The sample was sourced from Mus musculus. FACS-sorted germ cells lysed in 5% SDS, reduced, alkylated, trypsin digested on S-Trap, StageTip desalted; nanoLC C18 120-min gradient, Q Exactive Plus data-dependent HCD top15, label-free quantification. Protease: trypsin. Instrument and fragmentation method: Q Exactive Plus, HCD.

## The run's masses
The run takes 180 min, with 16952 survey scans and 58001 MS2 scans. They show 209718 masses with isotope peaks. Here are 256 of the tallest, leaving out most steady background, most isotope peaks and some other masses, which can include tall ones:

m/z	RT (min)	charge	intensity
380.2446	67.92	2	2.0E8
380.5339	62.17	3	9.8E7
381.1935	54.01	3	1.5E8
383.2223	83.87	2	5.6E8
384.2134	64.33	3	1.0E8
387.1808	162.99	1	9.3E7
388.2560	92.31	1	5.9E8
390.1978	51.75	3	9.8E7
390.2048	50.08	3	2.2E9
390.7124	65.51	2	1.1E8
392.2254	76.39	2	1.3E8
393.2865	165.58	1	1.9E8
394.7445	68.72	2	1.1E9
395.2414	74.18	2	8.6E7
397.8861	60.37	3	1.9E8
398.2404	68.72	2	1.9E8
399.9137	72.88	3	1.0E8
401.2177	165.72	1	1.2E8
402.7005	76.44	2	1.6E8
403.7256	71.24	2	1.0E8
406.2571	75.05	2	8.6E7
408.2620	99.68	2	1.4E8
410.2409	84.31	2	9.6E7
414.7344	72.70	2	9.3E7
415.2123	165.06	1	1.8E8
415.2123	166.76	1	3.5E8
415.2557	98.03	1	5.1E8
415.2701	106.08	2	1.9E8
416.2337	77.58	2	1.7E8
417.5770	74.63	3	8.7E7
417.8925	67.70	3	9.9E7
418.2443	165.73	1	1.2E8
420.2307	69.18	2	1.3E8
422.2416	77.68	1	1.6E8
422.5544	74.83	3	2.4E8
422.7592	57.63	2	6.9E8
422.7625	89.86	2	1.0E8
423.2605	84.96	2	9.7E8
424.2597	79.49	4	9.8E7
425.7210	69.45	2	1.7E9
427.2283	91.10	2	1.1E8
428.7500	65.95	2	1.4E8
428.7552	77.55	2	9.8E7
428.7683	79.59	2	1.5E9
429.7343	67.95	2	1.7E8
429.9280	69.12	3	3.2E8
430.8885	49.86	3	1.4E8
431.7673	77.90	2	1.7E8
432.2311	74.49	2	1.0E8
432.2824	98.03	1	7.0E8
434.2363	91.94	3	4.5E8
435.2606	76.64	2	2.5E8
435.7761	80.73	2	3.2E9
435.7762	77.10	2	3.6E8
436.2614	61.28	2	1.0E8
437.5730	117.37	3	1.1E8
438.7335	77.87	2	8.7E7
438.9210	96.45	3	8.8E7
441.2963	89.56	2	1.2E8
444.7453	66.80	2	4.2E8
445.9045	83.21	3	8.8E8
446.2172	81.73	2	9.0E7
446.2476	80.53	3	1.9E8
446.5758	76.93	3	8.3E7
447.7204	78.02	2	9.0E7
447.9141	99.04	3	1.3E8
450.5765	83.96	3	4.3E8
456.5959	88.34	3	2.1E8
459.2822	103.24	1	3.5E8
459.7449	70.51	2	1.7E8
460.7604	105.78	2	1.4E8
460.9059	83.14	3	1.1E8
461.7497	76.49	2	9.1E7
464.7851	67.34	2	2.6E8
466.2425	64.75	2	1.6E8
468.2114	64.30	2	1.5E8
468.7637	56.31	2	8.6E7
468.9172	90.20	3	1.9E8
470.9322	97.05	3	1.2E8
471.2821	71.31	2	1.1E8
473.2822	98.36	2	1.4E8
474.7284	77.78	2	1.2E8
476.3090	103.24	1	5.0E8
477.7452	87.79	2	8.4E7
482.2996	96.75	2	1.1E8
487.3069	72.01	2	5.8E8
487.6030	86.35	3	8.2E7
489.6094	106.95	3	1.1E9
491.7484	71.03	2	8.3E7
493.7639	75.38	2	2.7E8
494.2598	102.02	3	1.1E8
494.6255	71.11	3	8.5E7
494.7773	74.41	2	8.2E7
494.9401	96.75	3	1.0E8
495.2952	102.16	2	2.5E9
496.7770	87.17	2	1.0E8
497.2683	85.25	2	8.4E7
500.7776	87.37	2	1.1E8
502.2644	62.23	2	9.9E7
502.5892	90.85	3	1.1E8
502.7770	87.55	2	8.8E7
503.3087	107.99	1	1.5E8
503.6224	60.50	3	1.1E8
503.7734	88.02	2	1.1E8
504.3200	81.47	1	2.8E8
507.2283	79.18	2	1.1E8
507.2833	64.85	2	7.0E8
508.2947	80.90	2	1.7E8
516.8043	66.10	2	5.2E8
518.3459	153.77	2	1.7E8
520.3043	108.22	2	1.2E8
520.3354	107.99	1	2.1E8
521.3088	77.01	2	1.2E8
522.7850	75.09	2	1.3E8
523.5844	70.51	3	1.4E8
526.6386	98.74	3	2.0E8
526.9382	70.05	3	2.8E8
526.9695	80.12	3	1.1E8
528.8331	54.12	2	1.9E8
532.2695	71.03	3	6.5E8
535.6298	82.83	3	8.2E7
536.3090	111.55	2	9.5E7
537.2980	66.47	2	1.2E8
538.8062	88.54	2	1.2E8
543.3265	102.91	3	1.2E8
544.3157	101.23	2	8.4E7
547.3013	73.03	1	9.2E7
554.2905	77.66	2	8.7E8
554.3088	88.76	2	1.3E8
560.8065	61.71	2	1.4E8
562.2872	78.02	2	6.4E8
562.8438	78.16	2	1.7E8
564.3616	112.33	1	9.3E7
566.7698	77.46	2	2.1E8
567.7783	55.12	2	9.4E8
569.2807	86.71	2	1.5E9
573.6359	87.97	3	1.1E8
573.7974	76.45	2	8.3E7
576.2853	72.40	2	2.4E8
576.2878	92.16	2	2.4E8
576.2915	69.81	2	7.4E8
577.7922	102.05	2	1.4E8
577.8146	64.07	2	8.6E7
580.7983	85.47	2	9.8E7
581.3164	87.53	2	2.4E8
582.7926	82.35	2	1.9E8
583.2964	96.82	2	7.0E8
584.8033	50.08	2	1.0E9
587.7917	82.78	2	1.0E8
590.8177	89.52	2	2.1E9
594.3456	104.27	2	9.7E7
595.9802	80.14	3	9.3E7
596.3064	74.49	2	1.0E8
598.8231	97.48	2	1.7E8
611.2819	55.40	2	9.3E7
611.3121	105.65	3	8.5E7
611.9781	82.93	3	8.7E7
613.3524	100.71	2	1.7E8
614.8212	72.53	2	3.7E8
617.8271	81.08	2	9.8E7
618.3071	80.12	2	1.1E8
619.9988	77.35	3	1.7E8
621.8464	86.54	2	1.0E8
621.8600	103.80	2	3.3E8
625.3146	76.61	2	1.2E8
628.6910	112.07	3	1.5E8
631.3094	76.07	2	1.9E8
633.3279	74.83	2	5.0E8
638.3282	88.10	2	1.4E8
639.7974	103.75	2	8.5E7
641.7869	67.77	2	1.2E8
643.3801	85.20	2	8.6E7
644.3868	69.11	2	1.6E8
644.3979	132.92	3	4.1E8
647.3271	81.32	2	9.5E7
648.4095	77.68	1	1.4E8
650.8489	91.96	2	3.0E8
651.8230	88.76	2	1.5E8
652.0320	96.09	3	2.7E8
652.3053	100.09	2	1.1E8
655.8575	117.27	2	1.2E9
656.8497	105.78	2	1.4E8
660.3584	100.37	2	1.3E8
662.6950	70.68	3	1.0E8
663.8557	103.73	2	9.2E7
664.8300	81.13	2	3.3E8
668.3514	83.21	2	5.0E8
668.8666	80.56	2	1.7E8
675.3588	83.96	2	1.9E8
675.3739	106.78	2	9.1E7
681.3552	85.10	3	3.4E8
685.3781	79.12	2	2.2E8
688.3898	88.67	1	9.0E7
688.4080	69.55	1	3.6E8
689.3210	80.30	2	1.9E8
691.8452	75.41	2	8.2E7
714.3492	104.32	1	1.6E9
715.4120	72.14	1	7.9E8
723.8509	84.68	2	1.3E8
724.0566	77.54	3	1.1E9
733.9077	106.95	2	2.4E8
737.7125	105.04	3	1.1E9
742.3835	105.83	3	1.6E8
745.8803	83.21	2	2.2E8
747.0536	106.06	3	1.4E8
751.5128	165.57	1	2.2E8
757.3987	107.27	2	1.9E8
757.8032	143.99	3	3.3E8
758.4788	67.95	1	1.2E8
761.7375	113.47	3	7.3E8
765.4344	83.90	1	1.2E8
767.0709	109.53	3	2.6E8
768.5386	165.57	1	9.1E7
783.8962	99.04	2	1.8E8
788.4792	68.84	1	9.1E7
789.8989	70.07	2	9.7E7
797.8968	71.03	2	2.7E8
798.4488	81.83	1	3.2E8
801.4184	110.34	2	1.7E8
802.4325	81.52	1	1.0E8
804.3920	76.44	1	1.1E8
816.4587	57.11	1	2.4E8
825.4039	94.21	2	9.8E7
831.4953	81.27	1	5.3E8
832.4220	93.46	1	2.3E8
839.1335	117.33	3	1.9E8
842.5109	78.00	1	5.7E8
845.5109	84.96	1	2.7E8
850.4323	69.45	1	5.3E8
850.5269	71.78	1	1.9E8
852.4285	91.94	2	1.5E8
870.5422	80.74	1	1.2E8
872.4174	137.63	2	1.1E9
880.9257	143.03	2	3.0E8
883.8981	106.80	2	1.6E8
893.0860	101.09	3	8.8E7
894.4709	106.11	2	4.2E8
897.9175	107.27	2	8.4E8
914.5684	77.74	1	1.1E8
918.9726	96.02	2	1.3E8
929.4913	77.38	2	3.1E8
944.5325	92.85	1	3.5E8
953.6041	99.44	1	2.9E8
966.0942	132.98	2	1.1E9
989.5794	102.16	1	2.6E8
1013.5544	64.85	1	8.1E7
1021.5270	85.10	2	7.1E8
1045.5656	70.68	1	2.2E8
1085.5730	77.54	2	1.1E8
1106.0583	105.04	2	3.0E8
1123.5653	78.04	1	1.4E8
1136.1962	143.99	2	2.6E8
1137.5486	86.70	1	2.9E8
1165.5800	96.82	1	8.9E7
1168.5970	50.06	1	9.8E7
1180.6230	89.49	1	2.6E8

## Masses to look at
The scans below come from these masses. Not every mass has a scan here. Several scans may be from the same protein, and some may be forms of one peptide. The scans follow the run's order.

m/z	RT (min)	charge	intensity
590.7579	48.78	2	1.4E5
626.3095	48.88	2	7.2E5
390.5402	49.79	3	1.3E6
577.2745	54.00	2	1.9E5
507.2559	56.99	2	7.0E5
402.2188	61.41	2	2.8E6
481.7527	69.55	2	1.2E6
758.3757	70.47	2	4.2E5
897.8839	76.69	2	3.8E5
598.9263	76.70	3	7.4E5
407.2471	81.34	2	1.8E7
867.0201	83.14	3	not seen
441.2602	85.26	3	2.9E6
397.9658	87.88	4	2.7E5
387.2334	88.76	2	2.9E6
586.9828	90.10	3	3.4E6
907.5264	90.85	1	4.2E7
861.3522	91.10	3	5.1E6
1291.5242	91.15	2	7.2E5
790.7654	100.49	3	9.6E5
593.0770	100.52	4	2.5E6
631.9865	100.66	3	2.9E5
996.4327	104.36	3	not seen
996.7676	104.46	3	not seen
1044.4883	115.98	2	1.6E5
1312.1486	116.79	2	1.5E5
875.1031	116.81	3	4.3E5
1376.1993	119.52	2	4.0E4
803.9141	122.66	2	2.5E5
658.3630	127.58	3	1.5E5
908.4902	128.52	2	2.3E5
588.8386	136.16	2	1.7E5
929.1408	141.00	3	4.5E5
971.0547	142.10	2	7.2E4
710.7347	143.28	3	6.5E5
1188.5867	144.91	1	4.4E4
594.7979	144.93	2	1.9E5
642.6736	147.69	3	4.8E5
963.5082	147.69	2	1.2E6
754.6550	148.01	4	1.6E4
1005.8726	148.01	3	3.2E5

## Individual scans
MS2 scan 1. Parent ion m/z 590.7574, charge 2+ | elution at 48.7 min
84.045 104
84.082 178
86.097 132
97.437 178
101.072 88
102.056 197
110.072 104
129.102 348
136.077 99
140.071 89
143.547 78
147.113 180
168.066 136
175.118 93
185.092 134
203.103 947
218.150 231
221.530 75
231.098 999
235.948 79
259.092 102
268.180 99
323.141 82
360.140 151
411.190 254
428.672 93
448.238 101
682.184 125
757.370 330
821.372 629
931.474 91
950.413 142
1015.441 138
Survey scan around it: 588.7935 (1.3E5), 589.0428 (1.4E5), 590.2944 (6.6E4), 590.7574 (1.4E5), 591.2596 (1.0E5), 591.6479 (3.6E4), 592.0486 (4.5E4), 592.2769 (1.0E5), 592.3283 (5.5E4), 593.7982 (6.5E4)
Annotated peaks: 231.098: b(2); 203.103: a(2); 821.372: y(7); 129.102: y(1)-H2O; 757.370: y(7)-CH4SO; 411.190: y(7)++; 218.150: y(2); 102.056: immonium E; 147.113: y(1); 84.082: immonium K-NH3; 360.140: b(3); 950.413: y(8); 84.045: immonium E-H2O; 259.092: int(EE); 448.238: y(4)
Top hit: TEEPM[Oxidation]ETEAK - 0.99
Protein: Chromodomain-helicase-DNA-binding protein 4 (Chd4, Q6PDQ2)

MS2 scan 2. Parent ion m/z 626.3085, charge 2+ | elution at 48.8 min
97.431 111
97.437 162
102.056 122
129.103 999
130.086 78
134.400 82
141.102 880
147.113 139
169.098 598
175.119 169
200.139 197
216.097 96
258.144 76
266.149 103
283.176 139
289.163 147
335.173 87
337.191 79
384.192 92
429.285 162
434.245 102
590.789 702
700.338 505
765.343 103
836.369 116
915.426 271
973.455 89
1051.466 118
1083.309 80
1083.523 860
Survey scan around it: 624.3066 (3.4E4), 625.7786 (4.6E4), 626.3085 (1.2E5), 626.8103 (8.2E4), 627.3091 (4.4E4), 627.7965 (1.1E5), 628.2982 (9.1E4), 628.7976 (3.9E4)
Annotated peaks: 141.102: a(2); 1083.523: y(11); 590.789: y(12)++; 169.098: b(2); 700.338: y(7); 915.426: y(9); 175.119: y(1); 289.163: y(3); 266.149: b(3); 216.097: int(SQ); 337.191: b(4)
Top hit: APPASQPAQDGGR - 0.99
Protein: Carnosine N-methyltransferase (Carnmt1, Q80UY1)

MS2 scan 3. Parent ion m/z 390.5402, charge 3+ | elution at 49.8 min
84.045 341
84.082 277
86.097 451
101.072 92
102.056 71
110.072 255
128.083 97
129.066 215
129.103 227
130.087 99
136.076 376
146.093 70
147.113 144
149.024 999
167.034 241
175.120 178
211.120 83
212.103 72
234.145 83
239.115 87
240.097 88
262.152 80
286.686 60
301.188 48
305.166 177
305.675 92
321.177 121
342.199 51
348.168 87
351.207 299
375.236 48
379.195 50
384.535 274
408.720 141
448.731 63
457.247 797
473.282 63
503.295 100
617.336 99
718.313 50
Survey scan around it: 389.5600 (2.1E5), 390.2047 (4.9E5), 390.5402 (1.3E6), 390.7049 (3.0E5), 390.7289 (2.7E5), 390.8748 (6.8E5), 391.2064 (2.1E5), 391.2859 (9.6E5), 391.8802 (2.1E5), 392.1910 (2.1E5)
Annotated peaks: 457.247: y(7)++; 86.097: immonium L/I; 84.045: immonium E-H2O; 351.207: y(5)++; 384.535: p-H2O+++; 175.120: y(1); 305.166: y(7)+++; 408.720: y(6)++; 101.072: a(1); 240.097: b(2)-NH3; 239.115: b(2)-H2O; 102.056: immonium E; 448.731: y(7)-NH3++; 286.686: y(4)++; 342.199: y(5)-H2O++
Top hit: QQPDEQLRR - 0.99
Protein: Heterogeneous nuclear ribonucleoprotein L (Hnrnpl, Q8R081)

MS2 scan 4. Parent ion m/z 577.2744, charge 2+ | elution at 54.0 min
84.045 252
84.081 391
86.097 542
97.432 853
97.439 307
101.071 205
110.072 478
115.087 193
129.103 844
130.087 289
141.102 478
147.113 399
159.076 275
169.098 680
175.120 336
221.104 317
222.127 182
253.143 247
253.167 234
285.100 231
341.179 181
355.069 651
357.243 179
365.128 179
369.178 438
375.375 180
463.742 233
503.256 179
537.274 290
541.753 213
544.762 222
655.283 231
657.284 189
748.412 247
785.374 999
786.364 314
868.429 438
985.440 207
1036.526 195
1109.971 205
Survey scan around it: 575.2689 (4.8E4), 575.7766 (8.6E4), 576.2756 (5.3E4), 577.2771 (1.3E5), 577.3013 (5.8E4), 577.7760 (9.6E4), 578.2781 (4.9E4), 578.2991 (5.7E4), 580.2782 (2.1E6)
Annotated peaks: 785.374: y(7); 129.103: y(1)-H2O; 169.098: b(2); 141.102: a(2); 369.178: b(4); 147.113: y(1); 84.081: immonium K-NH3; 130.087: y(1)-NH3; 84.045: immonium E-H2O; 541.753: y(10)++; 985.440: y(9); 222.127: b(3)-H2O
Top hit: APAEPPEGEEK - 0.90
Protein: Chromodomain-helicase-DNA-binding protein 4 (Chd4, Q6PDQ2)

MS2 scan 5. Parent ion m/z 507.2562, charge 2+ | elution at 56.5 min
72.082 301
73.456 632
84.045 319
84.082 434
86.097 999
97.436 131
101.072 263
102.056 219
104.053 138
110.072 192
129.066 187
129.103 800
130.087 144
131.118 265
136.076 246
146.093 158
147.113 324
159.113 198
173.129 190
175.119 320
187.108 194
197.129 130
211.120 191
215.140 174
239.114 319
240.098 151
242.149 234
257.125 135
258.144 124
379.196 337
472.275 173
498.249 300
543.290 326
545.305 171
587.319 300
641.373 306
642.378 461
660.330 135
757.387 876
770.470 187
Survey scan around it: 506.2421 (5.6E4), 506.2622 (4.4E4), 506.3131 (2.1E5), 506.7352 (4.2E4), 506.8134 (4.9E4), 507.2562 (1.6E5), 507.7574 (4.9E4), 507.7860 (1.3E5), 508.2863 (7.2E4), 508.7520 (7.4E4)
Annotated peaks: 86.097: immonium L/I; 757.387: y(6); 379.196: y(6)++; 175.119: y(1); 84.045: immonium E-H2O; 239.114: b(2)-H2O; 498.249: p-H2O++; 101.072: a(1); 102.056: immonium E; 545.305: y(4); 240.098: b(2)-NH3; 257.125: b(2); 660.330: y(5)
Top hit: QQPDEQLR - 0.95
Protein: Heterogeneous nuclear ribonucleoprotein L (Hnrnpl, Q8R081)

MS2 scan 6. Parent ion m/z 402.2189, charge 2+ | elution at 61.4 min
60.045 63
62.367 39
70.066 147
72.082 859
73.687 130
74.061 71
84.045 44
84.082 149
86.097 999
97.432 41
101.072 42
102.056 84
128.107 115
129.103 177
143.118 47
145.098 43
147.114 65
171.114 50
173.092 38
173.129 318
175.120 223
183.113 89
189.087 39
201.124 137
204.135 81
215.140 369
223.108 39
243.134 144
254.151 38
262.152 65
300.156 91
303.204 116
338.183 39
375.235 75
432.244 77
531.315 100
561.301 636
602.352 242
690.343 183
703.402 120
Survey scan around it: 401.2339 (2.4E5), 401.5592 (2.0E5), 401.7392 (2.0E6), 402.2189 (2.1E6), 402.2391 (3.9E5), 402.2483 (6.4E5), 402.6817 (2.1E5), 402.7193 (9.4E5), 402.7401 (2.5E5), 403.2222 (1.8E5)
Annotated peaks: 86.097: immonium L/I; 561.301: y(5); 215.140: a(2); 175.120: y(1); 690.343: y(6); 243.134: b(2); 300.156: b(3); 102.056: immonium E; 375.235: y(3); 262.152: y(2); 60.045: immonium S; 84.045: immonium E-H2O
Top hit: LEGELSR - 0.50 or LEGEISR - 0.50
Protein: RNA cytidine acetyltransferase (Nat10, Q8K224) (or a close relative)
Probable second peptide in the scan: VTAVEVGK (2+), giving 147.114: y(1); 201.124: b(2); 204.135: y(2); 303.204: y(3); 432.244: y(4); 531.315: y(5); 602.352: y(6); 703.402: y(7)

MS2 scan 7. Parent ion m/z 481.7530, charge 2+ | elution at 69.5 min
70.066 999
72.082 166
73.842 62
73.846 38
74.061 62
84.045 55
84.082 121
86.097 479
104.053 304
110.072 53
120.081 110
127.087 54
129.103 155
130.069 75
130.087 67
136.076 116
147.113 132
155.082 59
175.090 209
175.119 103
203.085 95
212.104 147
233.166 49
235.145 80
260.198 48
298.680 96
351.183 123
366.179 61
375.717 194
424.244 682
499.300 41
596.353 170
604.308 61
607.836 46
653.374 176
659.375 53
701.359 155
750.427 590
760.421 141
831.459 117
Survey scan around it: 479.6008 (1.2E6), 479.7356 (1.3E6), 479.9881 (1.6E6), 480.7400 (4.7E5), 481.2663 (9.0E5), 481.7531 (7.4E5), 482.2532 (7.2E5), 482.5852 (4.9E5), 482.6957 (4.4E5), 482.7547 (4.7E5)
Annotated peaks: 86.097: immonium L/I; 104.053: immonium M; 175.090: a(2); 72.082: immonium V; 129.103: y(1)-H2O; 760.421: y(7); 147.113: y(1); 84.082: immonium K-NH3; 831.459: y(8); 203.085: b(2); 130.087: y(1)-NH3; 74.061: immonium T; 659.375: y(6); 260.198: y(2)
Top hit: MATNDAVLK - 0.99
Protein: Aminoacyl tRNA synthase complex-interacting multifunctional protein 1 (Aimp1, P31230)

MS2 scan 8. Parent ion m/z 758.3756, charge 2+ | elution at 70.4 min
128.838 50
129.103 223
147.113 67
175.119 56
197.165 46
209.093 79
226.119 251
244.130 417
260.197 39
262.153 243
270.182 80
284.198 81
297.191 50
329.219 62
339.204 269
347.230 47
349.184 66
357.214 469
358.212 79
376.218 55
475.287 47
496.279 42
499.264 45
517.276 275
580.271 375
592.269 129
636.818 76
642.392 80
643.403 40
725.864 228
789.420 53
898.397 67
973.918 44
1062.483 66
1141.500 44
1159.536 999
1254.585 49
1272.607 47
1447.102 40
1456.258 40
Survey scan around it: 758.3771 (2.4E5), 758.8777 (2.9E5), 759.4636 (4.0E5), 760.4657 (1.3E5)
Annotated peaks: 1159.536: y(11); 357.214: b(3); 244.130: b(2); 580.271: y(11)++; 339.204: b(3)-H2O; 226.119: b(2)-H2O; 262.153: y(2); 592.269: y(5); 636.818: y(12)++; 1062.483: y(10); 329.219: a(3); 175.119: y(1)
Top hit: DKIPGGLQDSQDSR - 0.90
Protein: YLP motif-containing protein 1 (Ylpm1, D3YWX2)

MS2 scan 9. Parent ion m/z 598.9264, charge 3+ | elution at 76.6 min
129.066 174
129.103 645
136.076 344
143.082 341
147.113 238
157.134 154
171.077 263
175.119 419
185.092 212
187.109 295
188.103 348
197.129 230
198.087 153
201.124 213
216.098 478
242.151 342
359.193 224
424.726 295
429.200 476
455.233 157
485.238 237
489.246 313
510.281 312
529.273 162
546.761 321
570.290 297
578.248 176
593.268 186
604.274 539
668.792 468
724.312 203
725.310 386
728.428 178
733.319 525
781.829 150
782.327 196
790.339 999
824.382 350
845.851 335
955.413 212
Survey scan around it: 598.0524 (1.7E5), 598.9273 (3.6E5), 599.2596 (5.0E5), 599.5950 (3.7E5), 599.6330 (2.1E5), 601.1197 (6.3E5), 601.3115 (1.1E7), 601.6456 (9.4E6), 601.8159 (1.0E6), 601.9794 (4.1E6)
Annotated peaks: 790.339: y(13)++; 604.274: y(10)++; 733.319: y(12)++; 216.098: b(2); 668.792: y(11)++; 175.119: y(1); 188.103: a(2); 546.761: y(9)++; 489.246: y(8)++; 424.726: y(7)++; 724.312: y(12)-H2O++; 782.327: y(13)-NH3++ isotope; 593.268: y(5); 198.087: b(2)-H2O; 781.829: y(13)-NH3++
Top hit: NTNEEDDEVREAMSR - 0.99
Protein: Double-strand break repair protein MRE11 (Mre11, Q61216)

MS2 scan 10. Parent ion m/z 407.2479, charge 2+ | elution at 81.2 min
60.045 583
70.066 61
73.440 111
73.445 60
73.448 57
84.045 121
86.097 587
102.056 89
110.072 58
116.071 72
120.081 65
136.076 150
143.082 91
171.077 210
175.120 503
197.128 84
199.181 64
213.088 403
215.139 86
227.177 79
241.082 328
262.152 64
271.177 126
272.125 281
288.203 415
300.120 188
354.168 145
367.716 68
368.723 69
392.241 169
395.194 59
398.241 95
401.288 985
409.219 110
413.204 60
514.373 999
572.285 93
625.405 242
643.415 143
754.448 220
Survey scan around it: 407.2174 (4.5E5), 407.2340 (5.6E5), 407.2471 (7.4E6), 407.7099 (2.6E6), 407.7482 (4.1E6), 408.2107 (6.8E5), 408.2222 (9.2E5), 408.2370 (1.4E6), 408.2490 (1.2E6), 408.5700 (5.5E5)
Annotated peaks: 401.288: y(3); 86.097: immonium L/I; 60.045: immonium S; 175.120: y(1); 288.203: y(2); 271.177: y(2)-NH3; 84.045: immonium E-H2O; 398.241: p-H2O++; 102.056: immonium E; 197.128: b(2); 70.066: immonium P; 413.204: b(4); 395.194: b(4)-H2O
Top hit: PVSELIR - 0.60 or anything else - 0.40

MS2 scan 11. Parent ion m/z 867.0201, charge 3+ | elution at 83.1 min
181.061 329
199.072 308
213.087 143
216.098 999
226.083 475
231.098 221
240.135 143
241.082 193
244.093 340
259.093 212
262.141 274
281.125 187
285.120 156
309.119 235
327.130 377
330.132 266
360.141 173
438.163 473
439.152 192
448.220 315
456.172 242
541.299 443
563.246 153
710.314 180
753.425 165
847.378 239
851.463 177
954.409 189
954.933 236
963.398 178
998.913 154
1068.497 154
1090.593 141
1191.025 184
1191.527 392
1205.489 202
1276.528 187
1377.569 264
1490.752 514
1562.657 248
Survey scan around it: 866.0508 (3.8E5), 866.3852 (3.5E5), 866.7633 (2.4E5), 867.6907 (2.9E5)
Annotated peaks: 216.098: a(2); 226.083: b(2)-H2O; 327.130: b(3)-H2O; 244.093: b(2); 448.220: y(3); 262.141: y(2); 330.132: int(EEA); 1377.569: y(11); 1562.657: y(13); 456.172: b(4)-H2O; 847.378: y(6); 231.098: int(TE); 259.093: int(EE); 1205.489: y(9); 241.082: int(EE-H2O); 1276.528: y(10); 710.314: y(5); 360.141: int(TEE); 563.246: y(4); 213.087: int(TE-H2O)
Top hit: ENTEEANTM[Oxidation]GQTANEDHFDWDK via the M+1 peak - 0.65 or ENTEEAN[Deamidated]TM[Oxidation]GQTANEDHFDWDK - 0.25
Protein: Scm polycomb group protein like 2 (Scml2, B1AVB1)

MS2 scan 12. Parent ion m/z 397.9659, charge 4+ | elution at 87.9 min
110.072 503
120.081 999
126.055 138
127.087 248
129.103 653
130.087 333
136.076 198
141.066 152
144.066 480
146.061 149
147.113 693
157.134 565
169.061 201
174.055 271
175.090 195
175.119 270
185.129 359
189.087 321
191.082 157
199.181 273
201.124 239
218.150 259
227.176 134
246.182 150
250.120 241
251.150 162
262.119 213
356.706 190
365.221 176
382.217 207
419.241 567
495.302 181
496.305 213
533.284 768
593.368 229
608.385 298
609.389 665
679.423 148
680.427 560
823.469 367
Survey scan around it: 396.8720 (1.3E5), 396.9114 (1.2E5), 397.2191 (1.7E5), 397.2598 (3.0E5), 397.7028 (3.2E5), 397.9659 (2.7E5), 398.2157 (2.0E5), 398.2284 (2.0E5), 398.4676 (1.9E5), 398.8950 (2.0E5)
Annotated peaks: 147.113: y(1); 129.103: y(1)-H2O; 110.072: immonium H; 823.469: y(7); 130.087: y(1)-NH3; 189.087: a(2)
Top hit: DTADLIHPSHLIEK - 0.60 or anything else - 0.40
Protein: HAUS augmin-like complex subunit 2 (Haus2, Q9CQS9), if the peptide is right

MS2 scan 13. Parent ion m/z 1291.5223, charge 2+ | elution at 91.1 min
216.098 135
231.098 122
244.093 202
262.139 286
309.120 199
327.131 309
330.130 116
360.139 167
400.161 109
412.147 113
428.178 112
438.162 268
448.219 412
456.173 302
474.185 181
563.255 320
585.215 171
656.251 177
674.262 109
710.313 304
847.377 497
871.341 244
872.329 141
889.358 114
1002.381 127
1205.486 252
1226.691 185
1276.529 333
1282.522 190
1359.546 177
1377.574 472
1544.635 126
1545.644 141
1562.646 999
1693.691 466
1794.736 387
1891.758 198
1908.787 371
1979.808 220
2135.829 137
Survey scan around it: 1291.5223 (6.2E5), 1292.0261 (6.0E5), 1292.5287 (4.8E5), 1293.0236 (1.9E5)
Annotated peaks: 1562.646: y(13); 847.377: y(6); 1377.574: b(13); 1693.691: y(14); 448.219: y(3); 1794.736: y(15); 1908.787: y(16); 1276.529: y(10); 563.255: y(4); 327.131: b(3)-H2O; 710.313: y(5); 456.173: b(4)-H2O; 262.139: y(2); 1205.486: b(11); 871.341: b(8)-H2O; 1979.808: y(17); 244.093: b(2); 1891.758: y(16)-NH3; 1282.522: p-H2O++; 474.185: b(4); 1359.546: b(13)-H2O; 656.251: b(6)-H2O; 585.215: b(5)-H2O; 360.139: int(TEE); 1545.644: y(13)-NH3; 872.329: b(8)-NH3; 216.098: a(2); 1002.381: b(9)-H2O; 1544.635: y(13)-H2O; 231.098: int(TE); 330.130: int(EEA); 889.358: b(8); 674.262: b(6); 400.161: int(DHF)
Top hit: ENTEEANTMGQTANEDHFDWDK - 0.99
Protein: Scm polycomb group protein like 2 (Scml2, B1AVB1)

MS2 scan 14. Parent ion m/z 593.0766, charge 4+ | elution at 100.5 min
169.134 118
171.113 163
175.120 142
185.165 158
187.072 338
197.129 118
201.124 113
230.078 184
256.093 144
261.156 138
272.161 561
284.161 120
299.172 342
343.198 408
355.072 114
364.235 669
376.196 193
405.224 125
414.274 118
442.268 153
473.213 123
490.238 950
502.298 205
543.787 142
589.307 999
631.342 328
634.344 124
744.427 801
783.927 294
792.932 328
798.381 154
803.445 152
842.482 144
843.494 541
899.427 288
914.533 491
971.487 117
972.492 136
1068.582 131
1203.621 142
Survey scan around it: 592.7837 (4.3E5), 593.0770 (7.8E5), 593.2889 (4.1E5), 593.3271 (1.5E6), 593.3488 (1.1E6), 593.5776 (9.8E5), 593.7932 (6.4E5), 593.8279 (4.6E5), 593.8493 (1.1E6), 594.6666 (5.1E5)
Annotated peaks: 589.307: y(5); 490.238: y(4); 364.235: b(3); 792.932: b(14)++; 783.927: y(14)++; 376.196: y(3); 803.445: b(7); 175.120: y(1); 1068.582: y(10); 473.213: y(4)-NH3; 284.161: int(PVS)
Top hit: LIHPIDNITFHPVSPVVNNSR - 0.90
Protein: Abasic site processing protein HMCES (Hmces, Q8R1M0)
Probable second peptide in the scan: TGLAVLELQNK (2+), giving 261.156: y(2); 272.161: b(3); 343.198: b(4); 442.268: b(5); 502.298: y(4); 631.342: y(5); 744.427: y(6); 843.494: y(7); 914.533: y(8)

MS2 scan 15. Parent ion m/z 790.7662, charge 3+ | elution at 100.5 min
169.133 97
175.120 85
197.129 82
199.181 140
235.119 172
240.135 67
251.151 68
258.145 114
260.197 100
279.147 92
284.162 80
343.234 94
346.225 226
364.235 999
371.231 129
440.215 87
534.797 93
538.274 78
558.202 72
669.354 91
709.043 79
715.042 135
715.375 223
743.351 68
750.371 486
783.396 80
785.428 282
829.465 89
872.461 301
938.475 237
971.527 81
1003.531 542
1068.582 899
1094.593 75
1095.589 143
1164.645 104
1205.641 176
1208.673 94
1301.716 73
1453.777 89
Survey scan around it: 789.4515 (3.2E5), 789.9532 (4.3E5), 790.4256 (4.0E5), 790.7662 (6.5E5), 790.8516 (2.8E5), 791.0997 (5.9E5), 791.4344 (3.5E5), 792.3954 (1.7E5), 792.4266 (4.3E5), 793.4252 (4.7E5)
Annotated peaks: 364.235: b(3); 1068.582: y(10); 1003.531: y(18)++; 872.461: y(8); 785.428: y(7); 346.225: b(3)-H2O; 715.375: y(19)+++ isotope; 1205.641: y(11); 235.119: int(HP); 199.181: a(2); 715.042: y(19)+++; 1164.645: b(10); 169.133: int(PV-CO); 534.797: y(10)++; 669.354: y(18)+++; 440.215: int(PIDN); 175.120: y(1); 197.129: int(PV); 971.527: y(9); 284.162: int(PVS); 1301.716: b(11); 251.151: int(IH)
Top hit: LIHPIDNITFHPVSPVVNNSR via the M+1 peak - 0.90
Protein: Abasic site processing protein HMCES (Hmces, Q8R1M0)

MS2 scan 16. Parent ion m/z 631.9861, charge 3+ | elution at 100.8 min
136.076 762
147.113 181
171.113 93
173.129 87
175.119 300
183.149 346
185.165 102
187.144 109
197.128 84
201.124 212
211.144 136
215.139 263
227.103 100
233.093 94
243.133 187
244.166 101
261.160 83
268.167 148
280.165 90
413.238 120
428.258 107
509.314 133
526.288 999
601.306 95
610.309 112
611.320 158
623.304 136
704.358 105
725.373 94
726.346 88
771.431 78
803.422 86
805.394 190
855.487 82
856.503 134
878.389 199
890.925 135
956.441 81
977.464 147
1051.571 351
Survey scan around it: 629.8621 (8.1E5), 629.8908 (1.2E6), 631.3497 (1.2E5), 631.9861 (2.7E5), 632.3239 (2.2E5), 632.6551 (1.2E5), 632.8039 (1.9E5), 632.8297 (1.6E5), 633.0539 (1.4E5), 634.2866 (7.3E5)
Annotated peaks: 136.076: immonium Y; 805.394: y(14)++; 147.113: y(1); 611.320: y(5); 890.925: y(16)++; 704.358: y(12)-H2O++; 171.113: b(2); 726.346: y(6); 956.441: b(9)
Top hit: LGNPSRSEDVLDYGPFK - 0.90
Protein: Dolichyl-diphosphooligosaccharide--protein glycosyltransferase subunit 1 (Rpn1, Q91YQ5)

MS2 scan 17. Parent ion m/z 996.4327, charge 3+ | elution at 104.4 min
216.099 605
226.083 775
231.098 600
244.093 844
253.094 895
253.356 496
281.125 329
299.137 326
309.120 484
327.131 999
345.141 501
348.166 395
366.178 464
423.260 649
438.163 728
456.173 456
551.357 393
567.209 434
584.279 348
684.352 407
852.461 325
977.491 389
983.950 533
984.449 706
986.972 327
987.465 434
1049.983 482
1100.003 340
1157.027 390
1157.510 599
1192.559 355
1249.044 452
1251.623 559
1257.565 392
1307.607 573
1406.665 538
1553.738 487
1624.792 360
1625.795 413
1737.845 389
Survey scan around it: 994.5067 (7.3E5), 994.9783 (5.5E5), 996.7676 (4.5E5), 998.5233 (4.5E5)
Annotated peaks: 327.131: b(3)-H2O; 253.094: int(DH); 244.093: b(2); 226.083: b(2)-H2O; 984.449: y(16)++ isotope; 423.260: y(3); 216.099: a(2); 231.098: int(TE); 1157.510: y(19)++; 1251.623: y(9); 983.950: y(16)++; 345.141: b(3); 456.173: b(4)-H2O; 1249.044: y(21)-NH3++; 551.357: y(4); 1257.565: y(21)++; 1100.003: y(18)++; 852.461: y(6)
Top hit: ENTEEAN[Deamidated]TMGQTANEDHFDWDKYLK - 0.70 or ENTEEANTMGQTANEDHFDWDKYLK via the M+1 peak - 0.10 or anything else - 0.20
Protein: Scm polycomb group protein like 2 (Scml2, B1AVB1)

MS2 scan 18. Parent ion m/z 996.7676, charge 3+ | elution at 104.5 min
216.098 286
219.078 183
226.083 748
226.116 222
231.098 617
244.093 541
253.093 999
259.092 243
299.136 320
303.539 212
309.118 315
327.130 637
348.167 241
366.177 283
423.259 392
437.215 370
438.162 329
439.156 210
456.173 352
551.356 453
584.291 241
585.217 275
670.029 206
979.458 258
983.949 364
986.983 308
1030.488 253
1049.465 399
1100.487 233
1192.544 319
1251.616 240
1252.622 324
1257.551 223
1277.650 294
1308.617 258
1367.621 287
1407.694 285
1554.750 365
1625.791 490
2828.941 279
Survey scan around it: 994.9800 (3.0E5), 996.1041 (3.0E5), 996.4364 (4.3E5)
Annotated peaks: 226.083: b(2)-H2O; 327.130: b(3)-H2O; 244.093: b(2); 551.356: y(4); 1049.465: y(17)++; 423.259: y(3); 983.949: y(16)++; 456.173: b(4)-H2O; 1252.622: y(9) isotope; 1192.544: y(20)++; 216.098: a(2); 585.217: b(5)-H2O; 1251.616: y(9)
Top hit: ENTEEANTMGQTANEDHFDWDKYLK via the M+2 peak - 0.65 or ENTEEAN[Deamidated]TMGQTANEDHFDWDKYLK via the M+1 peak - 0.25
Protein: Scm polycomb group protein like 2 (Scml2, B1AVB1)

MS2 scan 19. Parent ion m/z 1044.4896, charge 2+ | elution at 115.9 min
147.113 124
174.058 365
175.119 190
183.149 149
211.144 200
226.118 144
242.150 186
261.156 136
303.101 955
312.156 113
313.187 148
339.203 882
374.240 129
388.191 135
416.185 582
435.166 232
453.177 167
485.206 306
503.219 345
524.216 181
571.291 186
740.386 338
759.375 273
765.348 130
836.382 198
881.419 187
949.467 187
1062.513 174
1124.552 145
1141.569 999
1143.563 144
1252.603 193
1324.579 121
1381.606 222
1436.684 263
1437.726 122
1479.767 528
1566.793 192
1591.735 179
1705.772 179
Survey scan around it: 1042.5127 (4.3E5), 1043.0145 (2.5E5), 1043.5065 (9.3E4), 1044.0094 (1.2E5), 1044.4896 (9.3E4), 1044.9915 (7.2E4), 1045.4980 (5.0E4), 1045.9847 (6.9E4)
Annotated peaks: 1436.684: y(14); 435.166: b(3)-H2O; 836.382: y(8); 949.467: y(9); 524.216: b(4); 453.177: b(3); 765.348: y(7); 374.240: y(4); 147.113: y(1)
Top hit: FSW[Dioxidation]AQGTDTILADEM[Oxidation]GLGK - 0.40 or anything else - 0.60
Protein: Chromodomain-helicase-DNA-binding protein 4 (Chd4, Q6PDQ2) (or a close relative), if the peptide is right

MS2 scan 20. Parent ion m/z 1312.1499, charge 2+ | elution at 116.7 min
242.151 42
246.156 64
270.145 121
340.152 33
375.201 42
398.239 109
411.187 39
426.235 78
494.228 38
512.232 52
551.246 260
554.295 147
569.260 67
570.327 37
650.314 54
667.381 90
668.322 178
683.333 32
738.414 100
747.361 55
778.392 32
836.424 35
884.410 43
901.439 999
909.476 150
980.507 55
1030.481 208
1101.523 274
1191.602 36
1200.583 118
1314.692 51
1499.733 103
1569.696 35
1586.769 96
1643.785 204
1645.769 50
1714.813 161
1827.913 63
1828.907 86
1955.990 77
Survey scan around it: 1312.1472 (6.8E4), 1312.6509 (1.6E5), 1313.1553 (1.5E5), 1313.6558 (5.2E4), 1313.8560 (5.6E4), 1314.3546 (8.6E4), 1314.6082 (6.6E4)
Annotated peaks: 901.439: y(9); 1101.523: y(11); 551.246: b(6)-H2O; 1030.481: y(10); 1643.785: y(17); 668.322: b(7); 1714.813: y(18); 909.476: b(9); 554.295: int(PATGVQ); 270.145: int(PAT); 1200.583: y(12); 398.239: int(GVQL); 1499.733: y(15); 1586.769: y(16); 1828.907: y(19) isotope; 426.235: int(PATGV); 1955.990: y(20); 569.260: b(6); 246.156: y(2); 1827.913: y(19); 980.507: b(10); 747.361: y(7); 650.314: y(6); 512.232: b(5); 884.410: y(9)-NH3; 375.201: y(3); 242.151: int(QL); 411.187: b(4); 494.228: b(5)-H2O; 340.152: b(3)
Top hit: [Acetyl]-AEPATGVQLAGSGELVAEPGPSSTEAR - 0.99
Protein: Scm polycomb group protein like 2 (Scml2, B1AVB1)

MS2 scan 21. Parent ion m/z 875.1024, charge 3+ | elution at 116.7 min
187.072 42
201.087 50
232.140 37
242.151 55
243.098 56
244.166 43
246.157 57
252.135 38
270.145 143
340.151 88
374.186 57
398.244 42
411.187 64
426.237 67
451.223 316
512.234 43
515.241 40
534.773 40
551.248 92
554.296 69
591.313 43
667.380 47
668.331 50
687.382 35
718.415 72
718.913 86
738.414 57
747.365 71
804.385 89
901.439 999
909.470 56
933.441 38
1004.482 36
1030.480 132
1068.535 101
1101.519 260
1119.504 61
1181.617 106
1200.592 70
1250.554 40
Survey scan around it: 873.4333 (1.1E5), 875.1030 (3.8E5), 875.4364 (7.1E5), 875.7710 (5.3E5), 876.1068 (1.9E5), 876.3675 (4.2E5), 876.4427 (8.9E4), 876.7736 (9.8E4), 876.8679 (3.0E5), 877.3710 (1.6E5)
Same neutral mass as scan 20, at another charge and at about the same time. The peaks in common include that scan's b(7), b(9), y(2), y(7), y(9), y(10), y(11) and y(12).
Annotated peaks: 901.439: y(9); 451.223: y(9)++; 1101.519: y(11); 270.145: int(PAT); 1030.480: y(10); 551.248: b(6)-H2O; 804.385: y(8); 340.151: b(3); 747.365: y(7); 1200.592: y(12); 554.296: int(PATGVQ); 426.237: int(PATGV); 411.187: b(4); 246.157: y(2); 374.186: y(7)++; 909.470: b(9); 243.098: b(2); 242.151: int(QL); 668.331: b(7); 201.087: int(AE); 512.234: b(5); 187.072: int(GE); 252.135: int(PGP)
Top hit: [Acetyl]-AEPATGVQLAGSGELVAEPGPSSTEAR - 0.99
Protein: Scm polycomb group protein like 2 (Scml2, B1AVB1)

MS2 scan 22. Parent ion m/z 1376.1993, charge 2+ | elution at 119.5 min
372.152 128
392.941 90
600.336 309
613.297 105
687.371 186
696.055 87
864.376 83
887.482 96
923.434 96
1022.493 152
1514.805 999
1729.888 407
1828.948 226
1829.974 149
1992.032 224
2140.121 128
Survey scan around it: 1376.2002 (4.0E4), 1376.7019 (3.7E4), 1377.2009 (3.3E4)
Annotated peaks: 1514.805: y(16); 1729.888: y(18); 600.336: y(6); 1828.948: y(19); 1992.032: y(20); 687.371: y(7); 1022.493: b(8); 372.152: b(3); 613.297: b(5); 923.434: b(7); 887.482: y(9)
Top hit: NEQQLFYVSQPGSSVVTSLSPGEAVK - 0.90
Protein: Double-strand break repair protein MRE11 (Mre11, Q61216)

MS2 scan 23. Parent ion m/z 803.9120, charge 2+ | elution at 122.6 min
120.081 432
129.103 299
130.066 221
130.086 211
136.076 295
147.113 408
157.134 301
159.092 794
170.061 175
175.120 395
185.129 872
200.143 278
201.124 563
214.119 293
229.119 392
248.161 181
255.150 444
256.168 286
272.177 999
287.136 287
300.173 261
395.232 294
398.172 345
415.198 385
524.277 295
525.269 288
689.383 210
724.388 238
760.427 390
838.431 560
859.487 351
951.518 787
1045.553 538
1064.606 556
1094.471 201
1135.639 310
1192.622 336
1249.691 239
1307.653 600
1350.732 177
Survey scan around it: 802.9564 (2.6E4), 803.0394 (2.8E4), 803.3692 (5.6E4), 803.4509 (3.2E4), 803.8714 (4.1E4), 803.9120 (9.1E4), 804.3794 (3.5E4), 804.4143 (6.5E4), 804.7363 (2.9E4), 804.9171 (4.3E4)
Annotated peaks: 272.177: a(2); 159.092: immonium W; 1307.653: y(12); 1045.553: y(10); 120.081: immonium F; 147.113: y(1); 760.427: y(7); 415.198: b(3); 859.487: y(8); 1192.622: y(11); 129.103: y(1)-H2O; 300.173: b(2); 130.086: y(1)-NH3; 689.383: y(6)
Top hit: WLDFGEVATQEALK - 0.99
Protein: Abasic site processing protein HMCES (Hmces, Q8R1M0)

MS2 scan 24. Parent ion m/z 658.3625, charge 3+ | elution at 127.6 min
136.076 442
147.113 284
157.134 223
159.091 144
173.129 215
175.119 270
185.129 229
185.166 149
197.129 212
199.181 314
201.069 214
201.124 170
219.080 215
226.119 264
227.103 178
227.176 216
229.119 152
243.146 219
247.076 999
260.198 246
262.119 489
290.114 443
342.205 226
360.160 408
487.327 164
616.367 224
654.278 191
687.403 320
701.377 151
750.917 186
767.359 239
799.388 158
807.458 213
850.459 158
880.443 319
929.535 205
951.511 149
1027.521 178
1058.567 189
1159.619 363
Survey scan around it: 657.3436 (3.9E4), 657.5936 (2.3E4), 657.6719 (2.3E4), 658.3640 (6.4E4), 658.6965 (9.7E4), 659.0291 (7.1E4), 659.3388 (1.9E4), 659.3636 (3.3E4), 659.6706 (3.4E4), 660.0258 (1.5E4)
Annotated peaks: 247.076: b(2); 360.160: b(3); 1159.619: y(10); 687.403: y(6); 199.181: int(IL-CO); 147.113: y(1); 260.198: y(2); 185.129: int(LA); 342.205: int(DIL); 616.367: y(5); 157.134: int(LA-CO); 243.146: int(NK); 227.176: int(IL); 219.080: a(2); 807.458: y(14)++; 929.535: y(8); 1058.567: y(9); 750.917: y(13)++; 1027.521: b(9)-NH3; 201.124: int(DI-CO); 487.327: y(4); 229.119: int(DI); 701.377: y(12)++
Top hit: MDILVNKTEELAENILK - 0.99
Protein: HAUS augmin-like complex subunit 2 (Haus2, Q9CQS9)

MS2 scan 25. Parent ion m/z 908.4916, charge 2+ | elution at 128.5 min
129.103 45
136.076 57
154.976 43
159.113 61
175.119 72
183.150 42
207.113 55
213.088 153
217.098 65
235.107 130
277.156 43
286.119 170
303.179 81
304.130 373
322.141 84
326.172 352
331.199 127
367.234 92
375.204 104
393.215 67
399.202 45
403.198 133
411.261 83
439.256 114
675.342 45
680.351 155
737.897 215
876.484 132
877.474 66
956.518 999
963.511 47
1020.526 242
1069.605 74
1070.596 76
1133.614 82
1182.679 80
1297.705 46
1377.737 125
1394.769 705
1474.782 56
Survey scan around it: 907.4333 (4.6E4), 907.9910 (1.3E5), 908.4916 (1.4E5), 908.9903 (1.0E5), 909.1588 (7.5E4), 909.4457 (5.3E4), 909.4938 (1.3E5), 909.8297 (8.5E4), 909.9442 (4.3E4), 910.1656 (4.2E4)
Annotated peaks: 1020.526: y(10); 737.897: y(14)++; 680.351: y(6); 876.484: y(8); 1377.737: y(13); 1133.614: y(11); 175.119: y(1); 1474.782: y(14); 963.511: y(9); 129.103: a(2); 399.202: int(GPPF)
Top hit: VGGAGPPFLGSPVPFGGFR - 0.90
Protein: Pygopus 2 (Pygo2, Q80V76)
Probable second peptide in the scan: FSSVPDLIPALTAAEQR (2+), giving 235.107: b(2); 303.179: y(2); 322.141: b(3); 675.342: y(6); 956.518: y(9); 1069.605: y(10); 1182.679: y(11); 1297.705: y(12); 1394.769: y(13)

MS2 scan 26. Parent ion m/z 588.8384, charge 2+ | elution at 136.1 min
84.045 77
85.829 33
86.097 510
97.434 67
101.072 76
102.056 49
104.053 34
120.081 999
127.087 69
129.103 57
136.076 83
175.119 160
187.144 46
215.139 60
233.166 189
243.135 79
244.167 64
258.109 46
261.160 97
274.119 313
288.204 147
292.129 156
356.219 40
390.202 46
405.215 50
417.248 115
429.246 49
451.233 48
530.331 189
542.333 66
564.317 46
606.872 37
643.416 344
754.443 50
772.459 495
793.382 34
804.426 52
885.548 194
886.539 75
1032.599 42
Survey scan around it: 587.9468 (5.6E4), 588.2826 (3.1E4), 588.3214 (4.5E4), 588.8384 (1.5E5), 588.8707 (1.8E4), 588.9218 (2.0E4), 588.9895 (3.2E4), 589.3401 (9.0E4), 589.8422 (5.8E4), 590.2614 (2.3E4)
Annotated peaks: 120.081: immonium F; 86.097: immonium L/I; 772.459: y(6); 643.416: y(5); 274.119: b(3)-H2O; 885.548: y(7); 233.166: int(FL-CO); 530.331: y(4); 175.119: y(1); 292.129: b(3); 288.204: y(2); 417.248: y(3); 261.160: int(FL); 243.135: int(LE); 84.045: immonium E-H2O; 215.139: int(LE-CO); 754.443: y(6)-H2O; 405.215: b(4); 102.056: immonium E; 390.202: int(FLE); 1032.599: y(8); 356.219: int(LEL)
Top hit: GSFLELLELR - 0.99
Protein: Zinc finger, MYM domain containing 1 (Zmym1, Q3TJB1)

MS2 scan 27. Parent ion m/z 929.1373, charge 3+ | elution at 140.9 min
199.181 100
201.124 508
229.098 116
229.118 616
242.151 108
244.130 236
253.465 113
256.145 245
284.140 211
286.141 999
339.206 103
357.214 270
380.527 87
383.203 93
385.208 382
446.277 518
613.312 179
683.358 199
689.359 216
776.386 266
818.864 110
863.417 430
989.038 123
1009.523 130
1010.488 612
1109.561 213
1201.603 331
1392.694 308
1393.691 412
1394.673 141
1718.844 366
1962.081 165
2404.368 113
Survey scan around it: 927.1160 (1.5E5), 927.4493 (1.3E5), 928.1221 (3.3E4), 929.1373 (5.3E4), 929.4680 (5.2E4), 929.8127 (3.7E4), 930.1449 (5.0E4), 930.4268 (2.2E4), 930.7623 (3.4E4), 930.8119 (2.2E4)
Annotated peaks: 286.141: b(3); 229.118: b(2); 1010.488: y(10); 446.277: y(4); 201.124: a(2); 863.417: y(9); 1393.691: b(13); 385.208: b(4); 1718.844: y(16); 1392.694: y(13); 357.214: a(4); 776.386: y(8); 256.145: int(PW-CO); 689.359: y(7); 1109.561: y(11); 284.140: int(PW); 613.312: b(6)
Top hit: DLGVLDVAFHPTQPWVFSSGADGTIR - 0.90
Protein: Ribosome biogenesis protein BOP1 (Bop1, P97452)

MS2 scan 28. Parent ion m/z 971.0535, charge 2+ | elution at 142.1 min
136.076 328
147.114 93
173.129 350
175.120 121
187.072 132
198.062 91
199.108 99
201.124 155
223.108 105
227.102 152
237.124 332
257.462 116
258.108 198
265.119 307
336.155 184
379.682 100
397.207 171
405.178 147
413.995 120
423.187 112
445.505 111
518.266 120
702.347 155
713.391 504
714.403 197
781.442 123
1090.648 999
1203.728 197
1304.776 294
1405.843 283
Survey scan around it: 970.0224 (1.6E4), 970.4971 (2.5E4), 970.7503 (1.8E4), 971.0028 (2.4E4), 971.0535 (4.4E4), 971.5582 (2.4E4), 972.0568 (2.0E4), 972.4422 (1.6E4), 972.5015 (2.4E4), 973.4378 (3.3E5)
Annotated peaks: 1090.648: y(10); 173.129: int(SL-CO); 237.124: a(2); 136.076: immonium Y; 265.119: b(2); 1304.776: y(12); 1405.843: y(13); 1203.728: y(11); 336.155: b(3); 397.207: y(3); 201.124: int(SL); 405.178: b(4)-H2O; 781.442: y(7); 518.266: b(5)-H2O; 423.187: b(4); 147.114: y(1)
Top hit: TYASLTTLPVLATIVSYK - 0.99
Protein: Complex I assembly factor TMEM126B, mitochondrial (Tmem126b, Q9D1R1)

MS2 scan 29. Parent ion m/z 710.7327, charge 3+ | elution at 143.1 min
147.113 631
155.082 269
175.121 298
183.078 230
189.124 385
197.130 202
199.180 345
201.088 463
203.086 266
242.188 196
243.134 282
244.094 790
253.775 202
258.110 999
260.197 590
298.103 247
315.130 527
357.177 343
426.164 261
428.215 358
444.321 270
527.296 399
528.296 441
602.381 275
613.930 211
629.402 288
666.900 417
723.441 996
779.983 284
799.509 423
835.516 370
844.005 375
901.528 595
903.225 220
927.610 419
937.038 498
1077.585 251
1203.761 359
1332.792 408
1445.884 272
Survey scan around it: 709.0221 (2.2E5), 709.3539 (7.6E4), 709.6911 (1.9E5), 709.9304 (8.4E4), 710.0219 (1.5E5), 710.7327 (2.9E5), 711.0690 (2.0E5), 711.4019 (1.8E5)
Annotated peaks: 258.110: b(3); 723.441: y(12)++; 244.094: int(DQ); 147.113: y(1); 901.528: y(15)++; 260.197: y(2); 315.130: int(ADQ); 937.038: y(16)++; 201.088: int(AE); 799.509: y(7); 927.610: y(8); 666.900: y(11)++; 1332.792: y(11); 844.005: y(14)++; 1203.761: y(10); 428.215: int(ADQI); 357.177: int(DQI); 779.983: y(13)++; 243.134: int(IE); 602.381: y(10)++; 1445.884: y(12); 444.321: y(4); 426.164: b(5)-H2O; 183.078: int(AE-H2O); 242.188: y(2)-H2O
Top hit: GAEADQIIEYLKQQVALLK - 0.99
Protein: Aminoacyl tRNA synthase complex-interacting multifunctional protein 1 (Aimp1, P31230)

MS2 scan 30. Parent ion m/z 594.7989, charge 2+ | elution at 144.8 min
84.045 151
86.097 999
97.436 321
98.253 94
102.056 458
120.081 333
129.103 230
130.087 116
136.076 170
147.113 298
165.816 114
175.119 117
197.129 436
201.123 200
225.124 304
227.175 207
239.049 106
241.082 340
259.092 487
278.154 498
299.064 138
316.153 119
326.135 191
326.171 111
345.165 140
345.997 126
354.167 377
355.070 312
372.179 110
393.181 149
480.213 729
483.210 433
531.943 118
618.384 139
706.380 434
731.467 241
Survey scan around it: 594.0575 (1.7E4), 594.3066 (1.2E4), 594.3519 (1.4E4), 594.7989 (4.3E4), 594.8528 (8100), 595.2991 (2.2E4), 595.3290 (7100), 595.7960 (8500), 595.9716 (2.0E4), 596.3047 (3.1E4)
Annotated peaks: 86.097: immonium L/I; 480.213: y(4); 278.154: y(2); 259.092: int(EE); 102.056: immonium E; 197.129: a(2); 706.380: y(6); 483.210: b(4); 354.167: b(3); 241.082: int(EE-H2O); 225.124: b(2); 147.113: y(1); 129.103: y(1)-H2O; 227.175: int(LL); 201.123: int(LS); 84.045: a(1); 393.181: y(3); 316.153: int(LSD); 130.087: y(1)-NH3; 326.171: a(3); 372.179: int(LEE)
Top hit: [Gln->pyro-Glu]-QLEELLSDMK - 0.99
Protein: Chromodomain-helicase-DNA-binding protein 4 (Chd4, Q6PDQ2) (or a close relative)

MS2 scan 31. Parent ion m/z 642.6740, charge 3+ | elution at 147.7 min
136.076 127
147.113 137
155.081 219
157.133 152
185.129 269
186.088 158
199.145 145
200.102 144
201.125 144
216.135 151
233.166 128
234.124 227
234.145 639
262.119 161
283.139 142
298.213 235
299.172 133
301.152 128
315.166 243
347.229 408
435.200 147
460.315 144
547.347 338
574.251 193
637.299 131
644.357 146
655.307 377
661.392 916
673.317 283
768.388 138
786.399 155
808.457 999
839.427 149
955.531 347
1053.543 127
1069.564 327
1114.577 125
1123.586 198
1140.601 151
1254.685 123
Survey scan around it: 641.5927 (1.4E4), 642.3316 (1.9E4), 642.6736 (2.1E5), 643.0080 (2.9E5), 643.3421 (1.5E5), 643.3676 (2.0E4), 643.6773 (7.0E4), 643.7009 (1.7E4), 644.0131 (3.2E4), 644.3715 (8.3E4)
Annotated peaks: 808.457: y(7); 661.392: y(6); 234.145: y(2); 347.229: y(3); 655.307: b(8)-H2O; 955.531: y(8); 547.347: y(5); 1069.564: y(9); 673.317: b(8); 185.129: int(LA); 315.166: int(NSL); 234.124: int(NF-CO); 1123.586: y(10)-NH3; 574.251: b(7); 262.119: int(NF); 186.088: int(AN); 786.399: b(9); 157.133: int(LA-CO); 1140.601: y(10); 216.135: y(2)-H2O; 839.427: b(10)-H2O; 644.357: y(6)-NH3; 200.102: b(3); 201.125: int(SL); 460.315: y(4); 283.139: b(4)-H2O; 768.388: b(9)-H2O; 147.113: y(1); 299.172: int(LAN); 301.152: b(4)
Top hit: AGATSEGVLANFFNSLLSK - 0.99
Protein: Cytoplasmic dynein 1 light intermediate chain 1 (Dync1li1, Q8R1Q8)

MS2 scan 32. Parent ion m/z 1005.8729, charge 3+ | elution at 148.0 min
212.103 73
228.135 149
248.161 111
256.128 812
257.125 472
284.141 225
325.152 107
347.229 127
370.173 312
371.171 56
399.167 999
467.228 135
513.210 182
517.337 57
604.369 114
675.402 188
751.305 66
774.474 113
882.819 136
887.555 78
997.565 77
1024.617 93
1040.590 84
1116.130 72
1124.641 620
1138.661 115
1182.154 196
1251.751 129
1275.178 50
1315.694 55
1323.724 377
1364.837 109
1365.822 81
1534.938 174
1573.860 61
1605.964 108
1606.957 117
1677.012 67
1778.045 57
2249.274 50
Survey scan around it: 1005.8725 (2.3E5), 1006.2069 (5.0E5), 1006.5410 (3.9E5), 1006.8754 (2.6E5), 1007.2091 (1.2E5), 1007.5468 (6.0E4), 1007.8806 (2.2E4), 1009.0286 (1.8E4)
Annotated peaks: 399.167: int(PWD); 256.128: b(3); 1124.641: y(23)++; 257.125: int(AAN); 1323.724: y(26)++; 370.173: b(4); 284.141: int(PW); 1182.154: y(24)++; 675.402: y(7); 513.210: int(NPWD); 1534.938: y(15); 228.135: a(3); 467.228: b(5); 1251.751: y(12); 347.229: y(3); 1606.957: y(16) isotope; 1138.661: y(11); 604.369: y(6); 774.474: y(8); 248.161: y(2); 1364.837: y(13); 1605.964: y(16); 1024.617: y(10); 1040.590: y(21)++; 887.555: y(9); 212.103: int(NP); 1116.130: y(23)-NH3++; 1677.012: y(17); 751.305: b(7)-NH3; 1778.045: y(18); 517.337: y(5); 1275.178: y(25)++
Top hit: [Acetyl]-AAANPWDPASSQTAAGLLLNHLVASGIVTK - 0.99
Protein: HAUS augmin-like complex subunit 2 (Haus2, Q9CQS9)

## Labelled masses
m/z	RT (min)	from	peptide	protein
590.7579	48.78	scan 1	TEEPM[Oxidation]ETEAK	Chd4
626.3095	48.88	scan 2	APPASQPAQDGGR	Carnmt1
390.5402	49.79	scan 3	QQPDEQLRR	Hnrnpl
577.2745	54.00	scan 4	APAEPPEGEEK	Chd4
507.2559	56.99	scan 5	QQPDEQLR	Hnrnpl
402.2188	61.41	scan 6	LEGELSR (I or L uncertain)	Nat10 (or a close relative)
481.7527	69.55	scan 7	MATNDAVLK	Aimp1
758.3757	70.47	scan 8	DKIPGGLQDSQDSR	Ylpm1
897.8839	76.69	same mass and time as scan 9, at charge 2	NTNEEDDEVREAMSR	Mre11
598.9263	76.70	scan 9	NTNEEDDEVREAMSR	Mre11
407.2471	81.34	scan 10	PVSELIR (uncertain)	-
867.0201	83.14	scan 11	ENTEEANTM[Oxidation]GQTANEDHFDWDK via the M+1 peak (uncertain)	Scml2
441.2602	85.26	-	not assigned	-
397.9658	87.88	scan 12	DTADLIHPSHLIEK (uncertain)	Haus2, if the peptide is right
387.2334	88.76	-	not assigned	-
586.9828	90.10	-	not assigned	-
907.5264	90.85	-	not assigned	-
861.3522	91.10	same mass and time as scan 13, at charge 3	ENTEEANTMGQTANEDHFDWDK	Scml2
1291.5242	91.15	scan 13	ENTEEANTMGQTANEDHFDWDK	Scml2
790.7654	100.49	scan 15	LIHPIDNITFHPVSPVVNNSR via the M+1 peak	Hmces
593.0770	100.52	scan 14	LIHPIDNITFHPVSPVVNNSR	Hmces
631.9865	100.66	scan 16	LGNPSRSEDVLDYGPFK	Rpn1
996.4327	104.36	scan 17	ENTEEAN[Deamidated]TMGQTANEDHFDWDKYLK (uncertain)	Scml2
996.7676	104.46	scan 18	ENTEEANTMGQTANEDHFDWDKYLK via the M+2 peak (uncertain)	Scml2
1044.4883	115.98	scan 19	FSW[Dioxidation]AQGTDTILADEM[Oxidation]GLGK (only a guess)	Chd4 (or a close relative), if the peptide is right
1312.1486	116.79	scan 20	[Acetyl]-AEPATGVQLAGSGELVAEPGPSSTEAR	Scml2
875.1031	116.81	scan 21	[Acetyl]-AEPATGVQLAGSGELVAEPGPSSTEAR	Scml2
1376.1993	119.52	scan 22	NEQQLFYVSQPGSSVVTSLSPGEAVK	Mre11
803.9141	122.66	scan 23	WLDFGEVATQEALK	Hmces
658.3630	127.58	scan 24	MDILVNKTEELAENILK	Haus2
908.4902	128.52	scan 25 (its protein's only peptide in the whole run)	VGGAGPPFLGSPVPFGGFR	Pygo2 (rests on one peptide)
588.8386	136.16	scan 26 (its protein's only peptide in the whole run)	GSFLELLELR	Zmym1 (rests on one peptide)
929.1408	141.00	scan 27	DLGVLDVAFHPTQPWVFSSGADGTIR	Bop1
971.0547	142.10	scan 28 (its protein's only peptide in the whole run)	TYASLTTLPVLATIVSYK	Tmem126b (rests on one peptide)
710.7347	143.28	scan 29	GAEADQIIEYLKQQVALLK	Aimp1
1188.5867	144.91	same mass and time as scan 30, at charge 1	[Gln->pyro-Glu]-QLEELLSDMK	Chd4 (or a close relative)
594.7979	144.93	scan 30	[Gln->pyro-Glu]-QLEELLSDMK	Chd4 (or a close relative)
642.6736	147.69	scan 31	AGATSEGVLANFFNSLLSK	Dync1li1
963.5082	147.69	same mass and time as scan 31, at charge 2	AGATSEGVLANFFNSLLSK	Dync1li1
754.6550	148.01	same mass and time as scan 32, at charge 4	[Acetyl]-AAANPWDPASSQTAAGLLLNHLVASGIVTK	Haus2
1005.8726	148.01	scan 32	[Acetyl]-AAANPWDPASSQTAAGLLLNHLVASGIVTK	Haus2

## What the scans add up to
- Scans 1, 4 and 30: 3 peptides of Chromodomain-helicase-DNA-binding protein 4 (Chd4, Q6PDQ2). These scans cover residues 1610-1620, 1630-1639 and 1859-1868 of its 1915 residues. 1 of the peptides could also come from a close relative. Scan 19 may belong here too.
- Scans 3 and 5: 2 peptides of Heterogeneous nuclear ribonucleoprotein L (Hnrnpl, Q8R081). These scans cover residues 20-28 of its 586 residues.
- Scans 7 and 29: 2 peptides of Aminoacyl tRNA synthase complex-interacting multifunctional protein 1 (Aimp1, P31230). These scans cover residues 1-9 and 15-33 of its 310 residues.
- Scans 9 and 22: 2 peptides of Double-strand break repair protein MRE11 (Mre11, Q61216). These scans cover residues 256-281 and 512-526 of its 706 residues.
- Scans 11, 13, 17, 18, 20 and 21: 3 peptides of Scm polycomb group protein like 2 (Scml2, B1AVB1). These scans cover residues 2-28 and 81-105 of its 825 residues.
- Scans 14, 15 and 23: 2 peptides of Abasic site processing protein HMCES (Hmces, Q8R1M0). These scans cover residues 225-259 of its 353 residues.
- Scans 24 and 32: 2 peptides of HAUS augmin-like complex subunit 2 (Haus2, Q9CQS9). These scans cover residues 2-31 and 173-189 of its 234 residues. Scan 12 may belong here too.